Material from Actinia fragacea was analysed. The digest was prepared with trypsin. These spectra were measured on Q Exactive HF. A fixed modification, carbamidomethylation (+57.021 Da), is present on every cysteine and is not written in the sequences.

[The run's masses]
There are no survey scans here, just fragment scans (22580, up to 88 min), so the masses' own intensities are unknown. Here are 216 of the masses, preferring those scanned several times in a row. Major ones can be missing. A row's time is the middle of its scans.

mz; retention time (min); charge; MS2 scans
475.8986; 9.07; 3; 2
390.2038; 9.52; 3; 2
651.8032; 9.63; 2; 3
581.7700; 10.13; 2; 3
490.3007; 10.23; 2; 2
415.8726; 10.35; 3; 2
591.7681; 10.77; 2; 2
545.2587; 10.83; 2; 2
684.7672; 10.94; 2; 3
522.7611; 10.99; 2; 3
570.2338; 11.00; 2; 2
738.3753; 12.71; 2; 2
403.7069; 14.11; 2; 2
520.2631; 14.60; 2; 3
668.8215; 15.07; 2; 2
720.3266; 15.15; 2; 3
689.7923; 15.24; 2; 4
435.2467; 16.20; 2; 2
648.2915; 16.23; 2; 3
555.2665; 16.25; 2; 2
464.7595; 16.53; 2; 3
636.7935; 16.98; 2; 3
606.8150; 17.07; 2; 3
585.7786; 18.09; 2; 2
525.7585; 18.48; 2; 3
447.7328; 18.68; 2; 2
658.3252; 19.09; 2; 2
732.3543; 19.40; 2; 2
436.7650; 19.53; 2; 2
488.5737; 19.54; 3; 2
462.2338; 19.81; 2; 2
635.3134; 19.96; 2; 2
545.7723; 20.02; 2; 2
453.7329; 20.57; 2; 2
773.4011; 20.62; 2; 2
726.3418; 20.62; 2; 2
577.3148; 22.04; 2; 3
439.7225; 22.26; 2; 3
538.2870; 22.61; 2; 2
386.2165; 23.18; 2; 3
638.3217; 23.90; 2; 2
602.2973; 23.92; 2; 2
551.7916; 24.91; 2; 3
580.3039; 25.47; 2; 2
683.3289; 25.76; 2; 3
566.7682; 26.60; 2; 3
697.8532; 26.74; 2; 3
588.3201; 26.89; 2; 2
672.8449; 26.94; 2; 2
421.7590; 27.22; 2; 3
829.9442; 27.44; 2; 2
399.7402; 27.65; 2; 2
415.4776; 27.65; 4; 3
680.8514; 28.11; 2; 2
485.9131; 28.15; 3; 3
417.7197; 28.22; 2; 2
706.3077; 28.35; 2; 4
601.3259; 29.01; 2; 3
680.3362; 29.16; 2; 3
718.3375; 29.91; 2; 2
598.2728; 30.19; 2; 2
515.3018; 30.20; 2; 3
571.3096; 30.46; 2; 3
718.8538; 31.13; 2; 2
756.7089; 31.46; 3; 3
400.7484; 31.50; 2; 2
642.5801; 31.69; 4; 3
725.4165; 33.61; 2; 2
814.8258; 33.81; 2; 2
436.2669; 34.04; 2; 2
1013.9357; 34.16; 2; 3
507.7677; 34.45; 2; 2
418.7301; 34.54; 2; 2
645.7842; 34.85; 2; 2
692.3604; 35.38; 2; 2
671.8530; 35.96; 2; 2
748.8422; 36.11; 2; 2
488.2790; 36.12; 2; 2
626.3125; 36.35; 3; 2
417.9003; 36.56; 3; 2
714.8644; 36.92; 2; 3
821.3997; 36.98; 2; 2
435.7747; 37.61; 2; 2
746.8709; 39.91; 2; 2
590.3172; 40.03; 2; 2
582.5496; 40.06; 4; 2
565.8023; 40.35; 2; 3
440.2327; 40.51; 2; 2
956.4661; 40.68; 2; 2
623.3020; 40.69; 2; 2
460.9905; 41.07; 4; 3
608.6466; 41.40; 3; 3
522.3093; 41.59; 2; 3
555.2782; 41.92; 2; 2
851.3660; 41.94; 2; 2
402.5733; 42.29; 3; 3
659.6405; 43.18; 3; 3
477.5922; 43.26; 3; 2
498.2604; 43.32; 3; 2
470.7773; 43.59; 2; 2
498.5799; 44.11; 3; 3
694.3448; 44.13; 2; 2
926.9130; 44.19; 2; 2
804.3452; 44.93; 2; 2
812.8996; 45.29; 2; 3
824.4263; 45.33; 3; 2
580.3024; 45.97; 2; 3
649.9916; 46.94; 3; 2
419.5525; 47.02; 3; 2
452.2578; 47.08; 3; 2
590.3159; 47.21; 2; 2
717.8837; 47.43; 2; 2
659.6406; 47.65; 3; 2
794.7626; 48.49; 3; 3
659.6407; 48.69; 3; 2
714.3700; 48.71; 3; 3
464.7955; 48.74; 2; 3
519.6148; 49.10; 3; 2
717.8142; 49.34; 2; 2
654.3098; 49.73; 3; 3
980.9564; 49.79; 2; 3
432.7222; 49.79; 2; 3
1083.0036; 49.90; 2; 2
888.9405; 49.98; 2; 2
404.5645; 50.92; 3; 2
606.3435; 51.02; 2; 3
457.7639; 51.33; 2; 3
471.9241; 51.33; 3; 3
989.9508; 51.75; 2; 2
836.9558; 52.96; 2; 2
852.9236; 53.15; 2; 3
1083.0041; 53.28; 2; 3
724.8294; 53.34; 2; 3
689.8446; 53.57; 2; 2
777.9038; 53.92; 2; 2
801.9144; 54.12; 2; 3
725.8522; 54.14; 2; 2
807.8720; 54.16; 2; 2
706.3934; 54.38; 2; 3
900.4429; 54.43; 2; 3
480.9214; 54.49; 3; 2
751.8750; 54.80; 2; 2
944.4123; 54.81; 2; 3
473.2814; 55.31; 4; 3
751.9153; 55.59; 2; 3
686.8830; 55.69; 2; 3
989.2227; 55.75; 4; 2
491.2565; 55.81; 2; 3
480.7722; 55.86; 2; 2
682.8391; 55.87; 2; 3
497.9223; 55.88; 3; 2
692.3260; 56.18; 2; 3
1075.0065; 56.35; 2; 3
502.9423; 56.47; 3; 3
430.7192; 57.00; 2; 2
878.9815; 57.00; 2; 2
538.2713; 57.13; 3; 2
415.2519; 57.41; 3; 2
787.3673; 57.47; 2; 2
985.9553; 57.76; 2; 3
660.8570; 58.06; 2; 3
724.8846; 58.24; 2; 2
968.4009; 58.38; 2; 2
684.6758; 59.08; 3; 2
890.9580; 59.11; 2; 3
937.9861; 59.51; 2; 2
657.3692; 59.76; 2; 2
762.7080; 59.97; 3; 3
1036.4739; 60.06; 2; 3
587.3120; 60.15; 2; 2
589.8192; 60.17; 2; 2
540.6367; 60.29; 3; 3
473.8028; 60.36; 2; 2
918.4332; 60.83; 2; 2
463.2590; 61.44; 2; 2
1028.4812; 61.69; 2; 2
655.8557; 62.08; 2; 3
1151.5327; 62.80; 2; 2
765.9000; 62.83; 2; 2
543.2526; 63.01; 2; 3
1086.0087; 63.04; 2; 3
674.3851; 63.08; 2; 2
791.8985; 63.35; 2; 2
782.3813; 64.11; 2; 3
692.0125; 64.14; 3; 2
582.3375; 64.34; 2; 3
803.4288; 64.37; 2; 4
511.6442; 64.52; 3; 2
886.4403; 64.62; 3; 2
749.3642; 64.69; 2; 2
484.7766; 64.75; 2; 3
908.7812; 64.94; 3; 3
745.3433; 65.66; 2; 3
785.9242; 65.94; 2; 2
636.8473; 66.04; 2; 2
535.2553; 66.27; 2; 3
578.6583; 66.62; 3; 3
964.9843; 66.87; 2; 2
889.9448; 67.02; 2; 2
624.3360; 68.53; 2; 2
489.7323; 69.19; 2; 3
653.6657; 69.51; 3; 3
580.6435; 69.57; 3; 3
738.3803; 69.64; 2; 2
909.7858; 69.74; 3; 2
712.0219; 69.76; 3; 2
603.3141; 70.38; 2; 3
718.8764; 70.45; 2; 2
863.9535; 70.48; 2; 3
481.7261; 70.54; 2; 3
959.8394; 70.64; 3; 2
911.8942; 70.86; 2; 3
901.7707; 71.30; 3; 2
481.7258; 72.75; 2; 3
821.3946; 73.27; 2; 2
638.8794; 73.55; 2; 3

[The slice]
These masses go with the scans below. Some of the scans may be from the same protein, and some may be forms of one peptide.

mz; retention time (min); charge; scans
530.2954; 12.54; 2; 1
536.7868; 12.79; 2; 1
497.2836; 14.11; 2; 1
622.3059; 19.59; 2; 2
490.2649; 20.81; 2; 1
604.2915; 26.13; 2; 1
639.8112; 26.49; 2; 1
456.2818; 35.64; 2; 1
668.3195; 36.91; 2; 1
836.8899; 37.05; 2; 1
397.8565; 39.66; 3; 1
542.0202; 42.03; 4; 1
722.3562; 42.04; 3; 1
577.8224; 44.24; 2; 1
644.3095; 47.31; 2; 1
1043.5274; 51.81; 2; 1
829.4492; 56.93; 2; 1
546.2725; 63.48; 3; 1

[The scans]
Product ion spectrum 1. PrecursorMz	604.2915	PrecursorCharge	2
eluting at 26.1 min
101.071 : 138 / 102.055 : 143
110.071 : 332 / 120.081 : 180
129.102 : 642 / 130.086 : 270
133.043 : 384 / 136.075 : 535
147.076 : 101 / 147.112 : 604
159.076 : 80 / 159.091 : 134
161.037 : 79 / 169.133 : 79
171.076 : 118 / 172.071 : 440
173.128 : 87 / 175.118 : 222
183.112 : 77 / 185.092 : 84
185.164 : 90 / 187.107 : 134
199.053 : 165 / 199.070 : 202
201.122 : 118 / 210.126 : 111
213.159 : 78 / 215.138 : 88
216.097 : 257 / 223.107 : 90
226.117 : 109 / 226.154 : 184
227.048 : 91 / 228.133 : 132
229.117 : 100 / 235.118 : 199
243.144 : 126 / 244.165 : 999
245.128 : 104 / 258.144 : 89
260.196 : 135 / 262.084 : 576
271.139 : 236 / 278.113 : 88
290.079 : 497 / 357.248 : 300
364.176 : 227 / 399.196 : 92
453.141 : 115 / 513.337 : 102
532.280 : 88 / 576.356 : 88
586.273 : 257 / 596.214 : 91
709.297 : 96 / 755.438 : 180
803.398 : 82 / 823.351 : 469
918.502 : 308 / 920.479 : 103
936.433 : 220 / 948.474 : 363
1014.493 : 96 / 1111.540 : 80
Annotated peaks: 147.112 y1 +K | 244.165 y2 +P | 357.248 y3 +L | 513.337 y5 +GV | 755.438 y7 +NQ | 918.502 y8 +Y | 290.079 b2 +CE | 453.141 b3 +Y | 129.102 y1-H2O | 130.086 y1-NH3 | 226.154 y2-H2O | 133.043 a1 | 262.084 a2 | 399.196 internal NQGV | 101.071 imm. Q | 102.055 imm. E | 136.075 imm. Y
Suggested sequence: CEYNQGVLPK
How sure: very high
Protein: Complement component 1 Q subcomponent-binding protein, mitochondrial-like (LOC116287896, A0A6P8H4V5, Actinia tenebrosa)

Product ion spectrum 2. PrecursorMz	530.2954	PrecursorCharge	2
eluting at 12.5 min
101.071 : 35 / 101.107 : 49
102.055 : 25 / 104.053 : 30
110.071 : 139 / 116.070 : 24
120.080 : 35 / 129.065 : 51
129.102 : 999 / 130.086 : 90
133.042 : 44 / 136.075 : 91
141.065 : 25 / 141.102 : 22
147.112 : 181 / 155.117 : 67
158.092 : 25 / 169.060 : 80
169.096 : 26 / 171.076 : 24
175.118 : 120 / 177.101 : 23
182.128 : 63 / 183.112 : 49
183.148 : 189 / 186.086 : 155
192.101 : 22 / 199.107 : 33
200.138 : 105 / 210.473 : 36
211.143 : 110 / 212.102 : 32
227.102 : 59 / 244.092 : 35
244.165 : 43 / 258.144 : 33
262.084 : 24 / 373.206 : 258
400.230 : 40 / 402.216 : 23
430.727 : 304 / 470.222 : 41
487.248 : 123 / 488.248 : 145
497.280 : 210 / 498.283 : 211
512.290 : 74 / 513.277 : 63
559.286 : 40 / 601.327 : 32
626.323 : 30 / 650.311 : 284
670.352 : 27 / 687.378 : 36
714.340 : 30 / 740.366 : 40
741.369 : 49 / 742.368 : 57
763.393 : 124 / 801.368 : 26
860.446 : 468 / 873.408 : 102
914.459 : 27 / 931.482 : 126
Annotated peaks: 147.112 y1 +K | 373.206 y3 +PE | 487.248 y4 +N | 650.311 y5 +Y | 763.393 y6 +I | 860.446 y7 +P | 430.727 y7 2+ | 931.482 y8 +A | 200.138 b2 +KA | 687.378 b6 | 129.102 y1-H2O | 130.086 y1-NH3 | 258.144 y2-H2O | 470.222 y4-NH3 | 914.459 y8-NH3 | 182.128 b2-H2O | 183.112 b2-NH3 | 670.352 b6-NH3 | 101.107 a1 | 141.102 internal AP-CO | 169.096 internal AP | 183.148 internal PI-CO | 199.107 internal PE-CO | 211.143 internal PI | 212.102 internal NP | 227.102 internal PE | 488.248 internal PIYN | 714.340 internal PIYNPE | 102.055 imm. E | 136.075 imm. Y
Suggested sequence: KAPIYNPEK
How sure: very high
Protein: Fumarylacetoacetate hydrolase domain-containing protein 2-like (LOC116302201, A0A6P8IKK9, Actinia tenebrosa)

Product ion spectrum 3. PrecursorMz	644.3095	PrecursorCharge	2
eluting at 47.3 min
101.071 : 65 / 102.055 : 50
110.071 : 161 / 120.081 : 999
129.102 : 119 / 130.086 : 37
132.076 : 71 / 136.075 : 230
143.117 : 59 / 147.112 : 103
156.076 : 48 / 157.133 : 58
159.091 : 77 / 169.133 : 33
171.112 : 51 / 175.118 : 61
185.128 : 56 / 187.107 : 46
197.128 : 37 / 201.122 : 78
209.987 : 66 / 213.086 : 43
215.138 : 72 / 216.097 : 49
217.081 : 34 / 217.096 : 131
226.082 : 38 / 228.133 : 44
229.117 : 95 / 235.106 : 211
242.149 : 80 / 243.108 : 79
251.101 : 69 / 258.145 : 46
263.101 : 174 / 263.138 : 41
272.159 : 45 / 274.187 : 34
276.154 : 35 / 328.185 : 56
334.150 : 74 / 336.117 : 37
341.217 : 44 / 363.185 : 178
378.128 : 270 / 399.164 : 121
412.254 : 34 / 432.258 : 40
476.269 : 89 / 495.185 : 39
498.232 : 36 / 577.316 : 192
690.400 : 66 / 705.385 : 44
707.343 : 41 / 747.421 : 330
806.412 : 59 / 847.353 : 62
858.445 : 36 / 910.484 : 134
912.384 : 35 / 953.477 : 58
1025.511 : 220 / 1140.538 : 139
Annotated peaks: 147.112 y1 +K | 276.154 y2 +E | 363.185 y3 +S | 476.269 y4 +L | 577.316 y5 +T | 690.400 y6 +I | 747.421 y7 +G | 910.484 y8 +Y | 1025.511 y9 +D | 1140.538 y10 +D | 263.101 b2 +FD | 378.128 b3 +D | 129.102 y1-H2O | 130.086 y1-NH3 | 258.145 y2-H2O | 235.106 a2 | 143.117 internal GI-CO | 171.112 internal GI | 197.128 internal IT-H2O | 201.122 internal LS | 215.138 internal IT | 217.081 internal SE | 272.159 internal GIT | 336.117 internal DYG | 102.055 imm. E | 120.081 imm. F | 136.075 imm. Y
Suggested sequence: FDDYGITLSEK
How sure: very high
Protein: Voltage-dependent anion-selective channel protein 2-like (LOC116298539, A0A6P8ICS7, Actinia tenebrosa)

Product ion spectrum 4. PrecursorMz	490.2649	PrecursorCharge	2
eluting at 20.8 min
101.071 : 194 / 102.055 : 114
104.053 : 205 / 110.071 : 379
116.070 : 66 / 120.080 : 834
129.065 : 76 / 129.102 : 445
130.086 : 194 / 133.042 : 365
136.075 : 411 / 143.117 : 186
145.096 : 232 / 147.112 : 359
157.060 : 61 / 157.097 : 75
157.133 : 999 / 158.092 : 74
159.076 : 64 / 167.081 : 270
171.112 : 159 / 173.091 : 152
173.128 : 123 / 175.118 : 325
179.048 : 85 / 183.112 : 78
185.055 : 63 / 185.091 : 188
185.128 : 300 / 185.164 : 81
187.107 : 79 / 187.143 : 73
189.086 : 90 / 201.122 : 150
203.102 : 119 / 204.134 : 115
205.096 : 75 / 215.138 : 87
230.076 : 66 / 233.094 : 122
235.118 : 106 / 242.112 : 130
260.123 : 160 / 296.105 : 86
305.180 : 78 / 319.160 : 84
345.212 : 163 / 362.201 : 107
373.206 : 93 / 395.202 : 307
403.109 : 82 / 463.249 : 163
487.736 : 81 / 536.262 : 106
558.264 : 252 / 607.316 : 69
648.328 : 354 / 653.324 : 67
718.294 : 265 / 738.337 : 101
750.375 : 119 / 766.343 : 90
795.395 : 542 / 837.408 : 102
Annotated peaks: 147.112 y1 +K | 204.134 y2 +G | 305.180 y3 +T | 362.201 y4 +G | 463.249 y5 +T | 648.328 y7 +GQ | 795.395 y8 +F | 185.128 b2 +AI | 129.102 y1-H2O | 130.086 y1-NH3 | 187.107 y2-NH3 | 157.133 a2 | 242.112 internal TGT-H2O | 260.123 internal TGT | 101.071 imm. Q | 120.080 imm. F
Suggested sequence: AIFGQTGTGK
How sure: very high
Protein: Uncharacterized protein LOC116304716 (LOC116304716, A0A6P8ITL4, Actinia tenebrosa)

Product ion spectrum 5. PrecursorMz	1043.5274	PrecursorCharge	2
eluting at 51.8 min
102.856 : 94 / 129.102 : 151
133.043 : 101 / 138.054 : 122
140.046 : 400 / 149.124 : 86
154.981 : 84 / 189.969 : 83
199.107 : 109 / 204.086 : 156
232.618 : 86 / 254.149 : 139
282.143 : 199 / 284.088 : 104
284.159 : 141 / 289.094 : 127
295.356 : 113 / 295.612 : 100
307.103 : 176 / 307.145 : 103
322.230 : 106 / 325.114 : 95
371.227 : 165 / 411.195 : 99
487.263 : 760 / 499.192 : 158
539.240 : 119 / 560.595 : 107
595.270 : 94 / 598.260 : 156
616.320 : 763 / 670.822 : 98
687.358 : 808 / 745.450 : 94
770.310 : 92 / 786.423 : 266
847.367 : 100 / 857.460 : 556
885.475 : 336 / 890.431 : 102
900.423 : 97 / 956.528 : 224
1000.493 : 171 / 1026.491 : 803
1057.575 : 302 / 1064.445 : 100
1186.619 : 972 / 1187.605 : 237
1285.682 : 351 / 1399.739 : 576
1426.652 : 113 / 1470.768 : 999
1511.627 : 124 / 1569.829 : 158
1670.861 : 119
Annotated peaks: 616.320 y5 | 687.358 y6 +A | 786.423 y7 +V | 857.460 y8 +A | 956.528 y9 +V | 1057.575 y10 +T | 1186.619 y11 +E | 1285.682 y12 +V | 1399.739 y13 +N | 1470.768 y14 +A | 1569.829 y15 +V | 1670.861 y16 +T | 900.423 b9 | 499.192 b5-H2O | 598.260 b6-H2O | 199.107 internal PT | 371.227 internal TVAV | 133.043 imm. C(cam)
Suggested sequence: GCPTTVANVETVAVAPAICR
How sure: very high
Protein: NADH dehydrogenase [ubiquinone] flavoprotein 1, mitochondrial (LOC116304682, A0A6P8ITQ9, Actinia tenebrosa)

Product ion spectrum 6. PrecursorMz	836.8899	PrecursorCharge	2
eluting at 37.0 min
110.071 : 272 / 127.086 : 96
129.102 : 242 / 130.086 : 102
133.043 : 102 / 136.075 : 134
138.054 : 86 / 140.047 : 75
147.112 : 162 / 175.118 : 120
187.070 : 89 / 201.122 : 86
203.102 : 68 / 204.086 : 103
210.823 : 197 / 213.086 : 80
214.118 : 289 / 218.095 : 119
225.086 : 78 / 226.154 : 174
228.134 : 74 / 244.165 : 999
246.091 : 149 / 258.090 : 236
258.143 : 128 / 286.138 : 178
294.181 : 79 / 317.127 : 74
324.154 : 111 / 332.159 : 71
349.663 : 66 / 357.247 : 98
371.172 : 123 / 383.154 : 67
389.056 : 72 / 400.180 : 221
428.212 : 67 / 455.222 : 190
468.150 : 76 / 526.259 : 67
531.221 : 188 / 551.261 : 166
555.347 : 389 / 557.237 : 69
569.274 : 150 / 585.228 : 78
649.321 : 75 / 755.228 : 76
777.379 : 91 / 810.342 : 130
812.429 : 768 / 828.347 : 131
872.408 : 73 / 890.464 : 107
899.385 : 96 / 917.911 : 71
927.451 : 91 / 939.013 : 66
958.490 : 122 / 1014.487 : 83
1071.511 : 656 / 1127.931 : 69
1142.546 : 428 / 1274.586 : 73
Annotated peaks: 147.112 y1 +K | 244.165 y2 +P | 357.247 y3 +I | 555.347 y5 +PT | 812.429 y7 +PC | 927.451 y8 +D | 1014.487 y9 +S | 1071.511 y10 +G | 1142.546 y11 +A | 187.070 b2 +AD | 286.138 b3 +V | 400.180 b4 +N | 531.221 b5 +M | 129.102 y1-H2O | 130.086 y1-NH3 | 226.154 y2-H2O | 455.222 y8-H2O 2+ | 383.154 b4-NH3 | 585.228 b6-NH3 | 258.143 a3 | 213.086 internal DP | 214.118 internal VN | 218.095 internal NM-CO | 246.091 internal NM | 258.090 internal PC | 317.127 internal NMA | 569.274 internal PCPTI | 133.043 imm. C(cam)
Suggested sequence: ADVNMAGSDPCPTIPK
How sure: very high
Protein: Uncharacterized protein LOC116296723 (LOC116296723, A0A6P8HW64, Actinia tenebrosa)

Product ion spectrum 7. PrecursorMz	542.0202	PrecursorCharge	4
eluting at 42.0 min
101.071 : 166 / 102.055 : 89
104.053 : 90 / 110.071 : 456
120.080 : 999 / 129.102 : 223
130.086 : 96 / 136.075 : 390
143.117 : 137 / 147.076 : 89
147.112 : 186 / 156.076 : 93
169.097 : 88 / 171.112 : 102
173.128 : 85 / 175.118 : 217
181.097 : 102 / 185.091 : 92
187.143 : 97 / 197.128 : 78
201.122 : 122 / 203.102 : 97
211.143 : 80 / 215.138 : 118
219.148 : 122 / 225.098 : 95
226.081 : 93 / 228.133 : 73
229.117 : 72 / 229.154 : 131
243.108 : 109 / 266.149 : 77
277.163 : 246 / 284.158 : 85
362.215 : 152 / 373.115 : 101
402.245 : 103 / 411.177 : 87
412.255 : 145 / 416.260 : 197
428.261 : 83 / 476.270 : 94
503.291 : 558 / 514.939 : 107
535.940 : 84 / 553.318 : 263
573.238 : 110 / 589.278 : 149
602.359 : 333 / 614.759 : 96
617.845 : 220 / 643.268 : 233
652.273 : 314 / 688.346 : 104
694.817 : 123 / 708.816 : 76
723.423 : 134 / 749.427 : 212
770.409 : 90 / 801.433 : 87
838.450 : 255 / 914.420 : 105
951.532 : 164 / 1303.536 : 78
Annotated peaks: 175.118 y1 +R | 402.245 y3 +NI | 503.291 y4 +T | 602.359 y5 +V | 749.427 y6 +F | 228.133 b3 +GGI | 573.238 b11 2+ | 1303.536 b13 +TG | 652.273 b13 2+ | 708.816 b14 2+ +I | 614.759 b12-H2O 2+ | 643.268 b13-H2O 2+ | 110.071 imm. H | 120.080 imm. F
Suggested sequence: GGIDHPHVGCDTGIFVTNIR
How sure: high
Protein: Disks large homolog 1-like (LOC116299640, A0A6P8I6L3, Actinia tenebrosa)

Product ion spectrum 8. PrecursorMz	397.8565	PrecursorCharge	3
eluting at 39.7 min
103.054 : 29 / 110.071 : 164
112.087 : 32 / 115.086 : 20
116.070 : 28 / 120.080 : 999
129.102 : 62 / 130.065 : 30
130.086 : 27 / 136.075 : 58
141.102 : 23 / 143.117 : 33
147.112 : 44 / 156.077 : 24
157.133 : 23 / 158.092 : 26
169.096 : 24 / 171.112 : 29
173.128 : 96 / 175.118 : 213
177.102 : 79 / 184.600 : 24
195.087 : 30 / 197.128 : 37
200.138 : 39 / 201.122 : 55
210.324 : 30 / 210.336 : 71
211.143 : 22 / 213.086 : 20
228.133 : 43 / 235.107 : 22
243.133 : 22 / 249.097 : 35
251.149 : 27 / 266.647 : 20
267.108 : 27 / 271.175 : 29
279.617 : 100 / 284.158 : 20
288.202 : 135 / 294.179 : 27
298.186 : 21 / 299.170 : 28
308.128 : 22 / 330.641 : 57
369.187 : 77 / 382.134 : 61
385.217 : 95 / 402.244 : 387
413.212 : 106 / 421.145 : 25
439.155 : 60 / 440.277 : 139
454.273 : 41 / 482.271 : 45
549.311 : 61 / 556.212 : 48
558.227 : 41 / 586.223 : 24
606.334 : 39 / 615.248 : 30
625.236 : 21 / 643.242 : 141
Annotated peaks: 175.118 y1 +R | 288.202 y2 +I | 402.244 y3 +N | 549.311 y4 +F | 606.334 y5 +G | 382.134 b3 +DEH | 439.155 b4 +G | 586.223 b5 +F | 643.242 b6 +G | 158.092 y1-NH3 | 271.175 y2-NH3 | 385.217 y3-NH3 | 266.647 y4-NH3 2+ | 421.145 b4-H2O | 625.236 b6-H2O | 558.227 a5 | 615.248 a6 | 195.087 internal HG | 200.138 internal NI-CO | 228.133 internal NI | 249.097 internal EH-H2O | 267.108 internal EH | 110.071 imm. H | 112.087 imm. R-NH3 | 120.080 imm. F
Suggested sequence: DEHGFGFNIR
How sure: very high
Protein: Disks large homolog 1-like (LOC116299640, A0A6P8I6L3, Actinia tenebrosa)

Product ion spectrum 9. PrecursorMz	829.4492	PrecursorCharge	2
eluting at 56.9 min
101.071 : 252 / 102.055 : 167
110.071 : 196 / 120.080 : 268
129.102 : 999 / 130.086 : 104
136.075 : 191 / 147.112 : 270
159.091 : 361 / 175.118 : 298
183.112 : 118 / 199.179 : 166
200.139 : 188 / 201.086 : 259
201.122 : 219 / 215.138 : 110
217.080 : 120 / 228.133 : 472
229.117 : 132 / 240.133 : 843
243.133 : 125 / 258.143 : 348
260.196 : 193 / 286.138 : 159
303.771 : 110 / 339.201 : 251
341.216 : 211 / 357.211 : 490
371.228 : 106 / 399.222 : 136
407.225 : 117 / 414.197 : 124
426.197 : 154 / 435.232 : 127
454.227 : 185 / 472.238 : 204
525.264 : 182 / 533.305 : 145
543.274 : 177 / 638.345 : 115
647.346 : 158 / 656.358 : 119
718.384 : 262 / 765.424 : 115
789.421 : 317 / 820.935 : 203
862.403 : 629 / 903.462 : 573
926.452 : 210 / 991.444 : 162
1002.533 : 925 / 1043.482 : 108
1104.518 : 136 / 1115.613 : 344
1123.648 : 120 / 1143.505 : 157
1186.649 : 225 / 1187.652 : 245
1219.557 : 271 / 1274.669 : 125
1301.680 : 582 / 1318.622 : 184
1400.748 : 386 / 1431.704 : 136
Annotated peaks: 147.112 y1 +K | 260.196 y2 +L | 533.305 y4 +SW | 647.346 y5 +N | 718.384 y6 +A | 789.421 y7 +A | 903.462 y8 +N | 1002.533 y9 +V | 1115.613 y10 +I | 1186.649 y11 +A | 1301.680 y12 +D | 1400.748 y13 +V | 258.143 b2 +EK | 357.211 b3 +V | 472.238 b4 +D | 543.274 b5 +A | 656.358 b6 +I | 435.232 b8 2+ +VN | 129.102 y1-H2O | 130.086 y1-NH3 | 240.133 b2-H2O | 339.201 b3-H2O | 454.227 b4-H2O | 525.264 b5-H2O | 638.345 b6-H2O | 102.055 a1 | 820.935 precursor-NH3 2+ | 286.138 internal VDA | 399.222 internal VDAI | 159.091 imm. W | 1187.652 y11 M+1
Suggested sequence: EKVDAIVNAANSWLK
How sure: very high
Protein: Uncharacterized protein LOC116306030 (LOC116306030, A0A6P8IXT6, Actinia tenebrosa)

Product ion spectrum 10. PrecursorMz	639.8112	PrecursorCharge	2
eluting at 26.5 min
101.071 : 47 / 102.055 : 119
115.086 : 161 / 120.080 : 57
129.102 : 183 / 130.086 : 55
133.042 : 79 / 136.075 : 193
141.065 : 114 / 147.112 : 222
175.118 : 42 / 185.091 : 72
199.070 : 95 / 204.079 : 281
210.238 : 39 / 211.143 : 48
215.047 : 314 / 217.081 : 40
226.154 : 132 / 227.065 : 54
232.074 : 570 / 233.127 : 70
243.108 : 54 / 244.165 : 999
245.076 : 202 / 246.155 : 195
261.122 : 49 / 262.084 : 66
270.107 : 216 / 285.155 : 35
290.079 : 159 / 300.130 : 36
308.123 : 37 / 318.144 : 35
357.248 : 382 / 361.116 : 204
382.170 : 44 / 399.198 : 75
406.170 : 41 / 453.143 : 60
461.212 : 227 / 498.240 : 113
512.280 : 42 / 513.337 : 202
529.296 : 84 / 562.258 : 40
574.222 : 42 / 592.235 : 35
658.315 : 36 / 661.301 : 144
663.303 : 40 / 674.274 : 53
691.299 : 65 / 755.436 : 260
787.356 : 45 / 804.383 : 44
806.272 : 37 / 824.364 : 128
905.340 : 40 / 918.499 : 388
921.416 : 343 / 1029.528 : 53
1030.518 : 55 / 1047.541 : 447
Against scan 1, the neutral mass is about 71.04 Da heavier. Recurring here: that scan's y1, y2, y3, y5, y7 and y8. Moved by the same mass: that scan's b2 to 361.116 (b3 here).
Annotated peaks: 147.112 y1 +K | 244.165 y2 +P | 357.248 y3 +L | 513.337 y5 +GV | 755.436 y7 +NQ | 918.499 y8 +Y | 1047.541 y9 +E | 232.074 b2 +AC | 361.116 b3 +E | 129.102 y1-H2O | 130.086 y1-NH3 | 226.154 y2-H2O | 1029.528 y9-H2O | 1030.518 y9-NH3 | 806.272 b7-NH3 | 905.340 b8-NH3 | 204.079 a2 | 211.143 internal LP | 243.108 internal NQ | 262.084 internal CE-CO | 285.155 internal QGV | 290.079 internal CE | 300.130 internal NQG | 399.198 internal NQGV | 406.170 internal YNQ | 453.143 internal CEY | 101.071 imm. Q | 102.055 imm. E | 133.042 imm. C(cam) | 136.075 imm. Y
Suggested sequence: ACEYNQGVLPK
How sure: very high
Protein: Complement component 1 Q subcomponent-binding protein, mitochondrial-like (LOC116287896, A0A6P8H4V5, Actinia tenebrosa)

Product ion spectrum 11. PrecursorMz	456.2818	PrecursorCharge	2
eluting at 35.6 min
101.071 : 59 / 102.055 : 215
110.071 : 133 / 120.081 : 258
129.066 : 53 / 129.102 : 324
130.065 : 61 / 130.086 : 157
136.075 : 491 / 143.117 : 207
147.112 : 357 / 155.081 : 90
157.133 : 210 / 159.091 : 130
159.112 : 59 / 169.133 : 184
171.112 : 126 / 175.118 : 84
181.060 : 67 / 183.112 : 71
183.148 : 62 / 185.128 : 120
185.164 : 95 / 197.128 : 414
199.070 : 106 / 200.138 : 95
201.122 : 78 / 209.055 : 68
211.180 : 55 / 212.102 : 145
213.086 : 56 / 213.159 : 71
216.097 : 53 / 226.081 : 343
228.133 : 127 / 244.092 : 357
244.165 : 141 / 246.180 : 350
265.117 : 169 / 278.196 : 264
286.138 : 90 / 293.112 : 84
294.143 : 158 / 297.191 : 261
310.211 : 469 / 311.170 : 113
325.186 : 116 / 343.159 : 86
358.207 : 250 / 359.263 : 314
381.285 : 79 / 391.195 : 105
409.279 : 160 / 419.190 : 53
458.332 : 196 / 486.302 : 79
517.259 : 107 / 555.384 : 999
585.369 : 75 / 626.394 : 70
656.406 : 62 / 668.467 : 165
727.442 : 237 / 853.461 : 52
Annotated peaks: 147.112 y1 +K | 246.180 y2 +V | 359.263 y3 +I | 458.332 y4 +V | 555.384 y5 +P | 278.196 y5 2+ | 668.467 y6 +L | 244.092 b2 +EN | 129.102 y1-H2O | 130.086 y1-NH3 | 226.081 b2-H2O | 102.055 a1 | 216.097 a2 | 310.211 internal LPV | 325.186 internal NLP | 409.279 internal PVIV
Suggested sequence: ENLPVIVK
How sure: very high
Protein: 5'-nucleotidase (LOC116302708, A0A6P8IMA7, Actinia tenebrosa)

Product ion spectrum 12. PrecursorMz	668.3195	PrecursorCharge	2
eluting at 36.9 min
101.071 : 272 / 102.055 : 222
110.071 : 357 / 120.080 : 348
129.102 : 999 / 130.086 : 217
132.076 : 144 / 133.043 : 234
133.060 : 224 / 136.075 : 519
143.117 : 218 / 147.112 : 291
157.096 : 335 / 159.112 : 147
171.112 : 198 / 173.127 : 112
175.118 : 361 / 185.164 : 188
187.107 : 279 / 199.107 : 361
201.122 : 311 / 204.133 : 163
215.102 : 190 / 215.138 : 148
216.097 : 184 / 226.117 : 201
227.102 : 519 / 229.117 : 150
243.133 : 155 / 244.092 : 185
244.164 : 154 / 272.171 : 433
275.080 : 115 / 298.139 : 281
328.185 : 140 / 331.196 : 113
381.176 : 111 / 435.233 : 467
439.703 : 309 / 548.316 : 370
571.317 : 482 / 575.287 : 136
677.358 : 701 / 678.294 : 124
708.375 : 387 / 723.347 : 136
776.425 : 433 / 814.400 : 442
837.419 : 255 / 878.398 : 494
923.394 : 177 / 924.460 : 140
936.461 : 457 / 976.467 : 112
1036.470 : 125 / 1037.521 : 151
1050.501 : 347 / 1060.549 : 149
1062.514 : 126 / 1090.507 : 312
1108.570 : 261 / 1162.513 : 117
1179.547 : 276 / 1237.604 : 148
Annotated peaks: 175.118 y1 +R | 272.171 y2 +P | 435.233 y3 +Y | 548.316 y4 +I | 677.358 y5 +E | 776.425 y6 +V | 936.461 y7 +C | 1050.501 y8 +N | 1179.547 y9 +E | 157.096 b2 +GV | 1162.513 y9-NH3 | 129.102 a2 | 102.055 imm. E | 133.043 imm. C(cam) | 136.075 imm. Y
Suggested sequence: GVENCVEIYPR
How sure: very high
Protein: Uncharacterized protein LOC116296723 (LOC116296723, A0A6P8HW64, Actinia tenebrosa)

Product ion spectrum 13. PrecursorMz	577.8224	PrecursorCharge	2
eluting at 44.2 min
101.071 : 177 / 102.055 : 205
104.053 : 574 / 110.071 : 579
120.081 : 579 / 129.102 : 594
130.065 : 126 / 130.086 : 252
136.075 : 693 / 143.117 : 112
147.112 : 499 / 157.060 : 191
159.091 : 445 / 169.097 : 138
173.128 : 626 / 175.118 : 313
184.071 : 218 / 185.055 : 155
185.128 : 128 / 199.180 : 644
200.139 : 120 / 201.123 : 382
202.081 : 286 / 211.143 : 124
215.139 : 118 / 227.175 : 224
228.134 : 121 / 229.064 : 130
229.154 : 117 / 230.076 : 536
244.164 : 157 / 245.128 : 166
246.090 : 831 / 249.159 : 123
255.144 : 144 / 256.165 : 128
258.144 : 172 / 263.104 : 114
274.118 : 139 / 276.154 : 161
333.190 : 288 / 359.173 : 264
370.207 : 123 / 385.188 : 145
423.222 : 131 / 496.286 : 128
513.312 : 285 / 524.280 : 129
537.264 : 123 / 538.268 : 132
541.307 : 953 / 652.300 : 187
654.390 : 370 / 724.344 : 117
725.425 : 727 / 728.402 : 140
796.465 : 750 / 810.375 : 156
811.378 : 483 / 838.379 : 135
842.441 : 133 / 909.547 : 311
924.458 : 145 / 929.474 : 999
Annotated peaks: 175.118 y1 +R | 541.307 y5 | 654.390 y6 +L | 725.425 y7 +A | 796.465 y8 +A | 909.547 y9 +L | 246.090 b2 +MN | 359.173 b3 +L | 255.144 y2-NH3 | 524.280 y5-NH3 | 229.064 b2-NH3 | 256.165 internal LAA | 370.207 internal NLAA | 104.053 imm. M
Suggested sequence: MNLAALPTAPR
How sure: very high
Protein: Eukaryotic translation initiation factor 4B-like isoform X1 (LOC116299322, A0A6P8I5I8, Actinia tenebrosa)

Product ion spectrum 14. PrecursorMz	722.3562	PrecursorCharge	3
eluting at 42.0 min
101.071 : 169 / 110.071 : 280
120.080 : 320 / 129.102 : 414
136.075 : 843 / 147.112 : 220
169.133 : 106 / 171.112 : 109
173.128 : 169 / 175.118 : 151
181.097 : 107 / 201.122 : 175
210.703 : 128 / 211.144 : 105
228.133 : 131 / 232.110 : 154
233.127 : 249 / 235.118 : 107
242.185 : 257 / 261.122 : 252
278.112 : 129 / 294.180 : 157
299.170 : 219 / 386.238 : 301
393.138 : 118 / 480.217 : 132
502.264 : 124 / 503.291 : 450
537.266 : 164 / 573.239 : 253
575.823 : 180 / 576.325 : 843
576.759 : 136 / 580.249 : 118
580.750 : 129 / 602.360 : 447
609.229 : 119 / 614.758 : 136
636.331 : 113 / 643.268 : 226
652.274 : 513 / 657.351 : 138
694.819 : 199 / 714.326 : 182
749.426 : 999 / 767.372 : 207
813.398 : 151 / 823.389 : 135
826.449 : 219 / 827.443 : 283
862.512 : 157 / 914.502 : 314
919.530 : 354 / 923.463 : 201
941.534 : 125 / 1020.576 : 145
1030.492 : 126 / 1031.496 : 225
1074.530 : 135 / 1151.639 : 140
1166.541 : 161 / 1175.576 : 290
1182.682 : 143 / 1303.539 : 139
The same neutral mass as scan 7, in a different charge state and at about the same time. Recurring here: scan 7's b3, b11 2+, b13, b13 2+, y1, y4, y5 and y6.
Annotated peaks: 175.118 y1 +R | 503.291 y4 +TNI | 602.360 y5 +V | 749.426 y6 +F | 862.512 y7 +I | 919.530 y8 +G | 1020.576 y9 +T | 228.133 b3 +GGI | 480.217 b5 +DH | 714.326 b7 +PH | 813.398 b8 +V | 573.239 b11 2+ +GCD | 1303.539 b13 +TG | 652.274 b13 2+ | 614.758 b12-H2O 2+ | 643.268 b13-H2O 2+ | 110.071 imm. H | 120.080 imm. F
Suggested sequence: GGIDHPHVGCDTGIFVTNIR
How sure: very high
Protein: Disks large homolog 1-like (LOC116299640, A0A6P8I6L3, Actinia tenebrosa)

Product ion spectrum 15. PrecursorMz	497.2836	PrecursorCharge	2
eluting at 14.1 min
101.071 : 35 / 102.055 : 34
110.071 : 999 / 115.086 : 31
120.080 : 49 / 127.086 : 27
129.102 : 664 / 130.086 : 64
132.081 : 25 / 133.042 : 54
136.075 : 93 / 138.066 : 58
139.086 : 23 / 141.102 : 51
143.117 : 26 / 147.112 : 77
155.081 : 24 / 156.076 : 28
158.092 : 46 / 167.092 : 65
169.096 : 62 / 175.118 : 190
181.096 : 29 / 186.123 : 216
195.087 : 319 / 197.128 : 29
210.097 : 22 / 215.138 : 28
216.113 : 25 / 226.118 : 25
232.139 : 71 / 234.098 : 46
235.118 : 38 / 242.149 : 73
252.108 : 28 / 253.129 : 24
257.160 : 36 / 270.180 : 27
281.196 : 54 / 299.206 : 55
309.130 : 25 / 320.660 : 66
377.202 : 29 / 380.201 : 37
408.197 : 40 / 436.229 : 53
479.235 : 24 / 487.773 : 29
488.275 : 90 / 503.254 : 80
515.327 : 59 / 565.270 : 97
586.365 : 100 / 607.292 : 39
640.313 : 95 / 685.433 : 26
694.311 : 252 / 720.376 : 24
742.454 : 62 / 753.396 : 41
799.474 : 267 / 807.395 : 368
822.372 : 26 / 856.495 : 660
Annotated peaks: 175.118 y1 +R | 515.327 y5 | 586.365 y6 +A | 685.433 y7 +V | 742.454 y8 +G | 799.474 y9 +G | 856.495 y10 +G | 195.087 b2 +HG | 252.108 b3 +G | 309.130 b4 +G | 408.197 b5 +V | 479.235 b6 +A | 607.292 b8 +GA | 720.376 b9 +I | 158.092 y1-NH3 | 257.160 y2-NH3 | 234.098 b3-H2O | 167.092 a2 | 380.201 a5 | 488.275 precursor-H2O 2+ | 242.149 internal GAI | 110.071 imm. H
Suggested sequence: HGGGVAGAIVR
How sure: very high
Protein: Uncharacterized protein LOC116306030 (LOC116306030, A0A6P8IXT6, Actinia tenebrosa)

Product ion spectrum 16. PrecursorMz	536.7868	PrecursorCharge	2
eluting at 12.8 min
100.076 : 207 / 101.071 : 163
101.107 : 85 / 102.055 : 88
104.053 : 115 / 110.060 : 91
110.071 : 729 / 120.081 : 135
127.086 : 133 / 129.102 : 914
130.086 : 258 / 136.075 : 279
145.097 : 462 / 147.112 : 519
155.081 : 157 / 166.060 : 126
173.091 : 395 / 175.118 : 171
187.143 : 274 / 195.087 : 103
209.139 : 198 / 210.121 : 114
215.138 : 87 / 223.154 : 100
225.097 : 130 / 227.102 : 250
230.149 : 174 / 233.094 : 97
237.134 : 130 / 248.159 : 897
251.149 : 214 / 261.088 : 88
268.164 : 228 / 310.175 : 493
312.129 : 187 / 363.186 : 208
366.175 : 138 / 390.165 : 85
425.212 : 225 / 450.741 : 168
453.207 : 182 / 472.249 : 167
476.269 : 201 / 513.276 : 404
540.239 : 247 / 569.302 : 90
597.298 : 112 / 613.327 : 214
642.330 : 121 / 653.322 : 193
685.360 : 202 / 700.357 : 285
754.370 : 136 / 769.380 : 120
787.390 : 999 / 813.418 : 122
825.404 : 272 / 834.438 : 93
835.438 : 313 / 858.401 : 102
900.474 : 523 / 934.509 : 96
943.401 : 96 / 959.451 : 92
Annotated peaks: 147.112 y1 +K | 248.159 y2 +T | 363.186 y3 +D | 476.269 y4 +I | 613.327 y5 +H | 700.357 y6 +S | 787.390 y7 +S | 900.474 y8 +L | 450.741 y8 2+ | 173.091 b2 +AT | 597.298 b6 | 825.404 b8 +ID | 129.102 y1-H2O | 130.086 y1-NH3 | 230.149 y2-H2O | 769.380 y7-H2O | 155.081 b2-H2O | 268.164 b3-H2O | 145.097 a2 | 569.302 a6 | 187.143 internal TL-CO | 215.138 internal TL | 223.154 internal HI-CO | 225.097 internal SH | 251.149 internal HI | 312.129 internal SSH | 366.175 internal HID | 425.212 internal LSSH | 453.207 internal SHID | 101.107 imm. K | 110.071 imm. H
Suggested sequence: ATLSSHIDTK
How sure: very high
Protein: Voltage-dependent anion-selective channel protein 2-like (LOC116298539, A0A6P8ICS7, Actinia tenebrosa)

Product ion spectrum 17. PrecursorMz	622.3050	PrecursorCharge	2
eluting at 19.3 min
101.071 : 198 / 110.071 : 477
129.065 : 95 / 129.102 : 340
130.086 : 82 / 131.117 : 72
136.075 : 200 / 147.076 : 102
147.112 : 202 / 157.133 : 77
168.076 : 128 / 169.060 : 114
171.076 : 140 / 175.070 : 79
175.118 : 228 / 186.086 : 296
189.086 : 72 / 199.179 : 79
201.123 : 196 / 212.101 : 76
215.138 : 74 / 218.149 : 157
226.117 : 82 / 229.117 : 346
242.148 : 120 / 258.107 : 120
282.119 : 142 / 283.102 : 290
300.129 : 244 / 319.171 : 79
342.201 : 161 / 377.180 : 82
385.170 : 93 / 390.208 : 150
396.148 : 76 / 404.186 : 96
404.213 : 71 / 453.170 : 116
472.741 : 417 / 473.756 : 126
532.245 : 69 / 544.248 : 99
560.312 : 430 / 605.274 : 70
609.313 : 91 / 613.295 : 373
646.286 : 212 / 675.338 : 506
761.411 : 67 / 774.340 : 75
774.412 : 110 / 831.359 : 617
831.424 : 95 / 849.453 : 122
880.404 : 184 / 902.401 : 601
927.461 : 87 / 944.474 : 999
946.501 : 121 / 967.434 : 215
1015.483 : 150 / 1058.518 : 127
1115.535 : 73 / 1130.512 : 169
Annotated peaks: 175.118 y1 +R | 404.186 y4 +GGD | 532.245 y5 +Q | 646.286 y6 +N | 774.340 y7 +Q | 831.359 y8 +G | 902.401 y9 +A | 1015.483 y10 +I | 1130.512 y11 +D | 229.117 b2 +ID | 342.201 b3 +I | 880.404 b9-NH3 | 201.123 a2 | 613.295 precursor-H2O 2+ | 242.148 internal IAG | 300.129 internal GQN | 101.071 imm. Q
Suggested sequence: IDIAGQNQGGDR
How sure: very high
Protein: Eukaryotic translation initiation factor 4B-like isoform X1 (LOC116299322, A0A6P8I5I8, Actinia tenebrosa)

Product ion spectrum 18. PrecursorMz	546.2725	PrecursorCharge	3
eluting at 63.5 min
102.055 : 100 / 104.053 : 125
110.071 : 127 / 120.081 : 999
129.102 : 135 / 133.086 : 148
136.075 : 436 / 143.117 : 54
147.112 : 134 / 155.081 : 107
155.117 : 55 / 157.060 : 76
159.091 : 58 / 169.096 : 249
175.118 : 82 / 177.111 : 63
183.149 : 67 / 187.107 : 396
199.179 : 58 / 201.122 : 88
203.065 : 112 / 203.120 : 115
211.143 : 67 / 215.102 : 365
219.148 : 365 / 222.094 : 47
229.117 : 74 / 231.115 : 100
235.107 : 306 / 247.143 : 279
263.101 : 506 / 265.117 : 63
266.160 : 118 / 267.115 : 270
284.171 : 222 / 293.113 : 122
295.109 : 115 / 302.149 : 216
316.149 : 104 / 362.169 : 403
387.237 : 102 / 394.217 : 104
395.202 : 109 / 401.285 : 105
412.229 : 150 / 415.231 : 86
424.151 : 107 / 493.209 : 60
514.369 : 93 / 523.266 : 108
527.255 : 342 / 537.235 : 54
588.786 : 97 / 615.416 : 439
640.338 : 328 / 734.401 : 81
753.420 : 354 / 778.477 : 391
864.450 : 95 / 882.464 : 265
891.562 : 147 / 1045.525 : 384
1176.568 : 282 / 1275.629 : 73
Annotated peaks: 147.112 y1 +K | 284.171 y2 +H | 412.229 y3 +Q | 527.255 y4 +D | 640.338 y5 +L | 753.420 y6 +L | 882.464 y7 +E | 1045.525 y8 +Y | 523.266 y8 2+ | 1176.568 y9 +M | 588.786 y9 2+ | 1275.629 y10 +V | 215.102 b2 +VD | 362.169 b3 +F | 129.102 y1-H2O | 266.160 y2-H2O | 394.217 y3-H2O | 395.202 y3-NH3 | 864.450 y7-H2O | 187.107 a2 | 201.122 internal LD-CO | 203.120 internal VM-CO | 219.148 internal FV-CO | 229.117 internal LD | 231.115 internal VM | 235.107 internal DF-CO | 247.143 internal FV | 263.101 internal DF | 265.117 internal YE-CO | 267.115 internal MY-CO | 293.113 internal YE | 295.109 internal MY | 424.151 internal MYE | 493.209 internal DFVM | 537.235 internal MYEL | 102.055 imm. E | 104.053 imm. M | 110.071 imm. H | 120.081 imm. F | 136.075 imm. Y
Suggested sequence: VDFVMYELLDQHK
How sure: very high
Protein: glutathione transferase (LOC116306869, A0A6P8J063, Actinia tenebrosa)

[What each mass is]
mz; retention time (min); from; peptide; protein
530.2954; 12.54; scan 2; KAPIYNPEK; Fumarylacetoacetate hydrolase domain-containing protein 2-like (A0A6P8IKK9)
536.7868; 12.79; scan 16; ATLSSHIDTK; Voltage-dependent anion-selective channel protein 2-like (A0A6P8ICS7)
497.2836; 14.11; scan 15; HGGGVAGAIVR; Uncharacterized protein LOC116306030 (A0A6P8IXT6)
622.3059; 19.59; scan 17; IDIAGQNQGGDR; Eukaryotic translation initiation factor 4B-like isoform X1 (A0A6P8I5I8)
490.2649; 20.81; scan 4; AIFGQTGTGK; Uncharacterized protein LOC116304716 (A0A6P8ITL4)
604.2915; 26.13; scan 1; CEYNQGVLPK; Complement component 1 Q subcomponent-binding protein, mitochondrial-like (A0A6P8H4V5)
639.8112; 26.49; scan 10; ACEYNQGVLPK; Complement component 1 Q subcomponent-binding protein, mitochondrial-like (A0A6P8H4V5)
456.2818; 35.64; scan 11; ENLPVIVK; 5'-nucleotidase (A0A6P8IMA7)
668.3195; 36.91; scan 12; GVENCVEIYPR; Uncharacterized protein LOC116296723 (A0A6P8HW64)
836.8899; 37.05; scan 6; ADVNMAGSDPCPTIPK; Uncharacterized protein LOC116296723 (A0A6P8HW64)
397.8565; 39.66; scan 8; DEHGFGFNIR; Disks large homolog 1-like (A0A6P8I6L3)
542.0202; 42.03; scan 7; GGIDHPHVGCDTGIFVTNIR; Disks large homolog 1-like (A0A6P8I6L3)
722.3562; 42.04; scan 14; GGIDHPHVGCDTGIFVTNIR; Disks large homolog 1-like (A0A6P8I6L3)
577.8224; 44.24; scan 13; MNLAALPTAPR; Eukaryotic translation initiation factor 4B-like isoform X1 (A0A6P8I5I8)
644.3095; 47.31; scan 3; FDDYGITLSEK; Voltage-dependent anion-selective channel protein 2-like (A0A6P8ICS7)
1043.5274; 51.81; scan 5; GCPTTVANVETVAVAPAICR; NADH dehydrogenase [ubiquinone] flavoprotein 1, mitochondrial (A0A6P8ITQ9)
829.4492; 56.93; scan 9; EKVDAIVNAANSWLK; Uncharacterized protein LOC116306030 (A0A6P8IXT6)
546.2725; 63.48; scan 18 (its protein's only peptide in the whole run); VDFVMYELLDQHK; glutathione transferase (A0A6P8J063) (rests on one peptide)

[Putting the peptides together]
- Scans 1 and 10: 2 peptides of Complement component 1 Q subcomponent-binding protein, mitochondrial-like (LOC116287896, A0A6P8H4V5, Actinia tenebrosa). These scans cover residues 174-184 of its 274 residues.
- Scans 3 and 16: 2 peptides of Voltage-dependent anion-selective channel protein 2-like (LOC116298539, A0A6P8ICS7, Actinia tenebrosa). These scans cover residues 65-75 and 258-267 of its 284 residues.
- Scans 6 and 12: 2 peptides of Uncharacterized protein LOC116296723 (LOC116296723, A0A6P8HW64, Actinia tenebrosa). These scans cover residues 1190-1205 and 2063-2073 of its 2741 residues.
- Scans 7, 8 and 14: 2 peptides of Disks large homolog 1-like (LOC116299640, A0A6P8I6L3, Actinia tenebrosa). These scans cover residues 49-78 of its 206 residues.
- Scans 9 and 15: 2 peptides of Uncharacterized protein LOC116306030 (LOC116306030, A0A6P8IXT6, Actinia tenebrosa). These scans cover residues 67-92 of its 244 residues.
- Scans 13 and 17: 2 peptides of Eukaryotic translation initiation factor 4B-like isoform X1 (LOC116299322, A0A6P8I5I8, Actinia tenebrosa). These scans cover residues 72-82 and 171-182 of its 777 residues.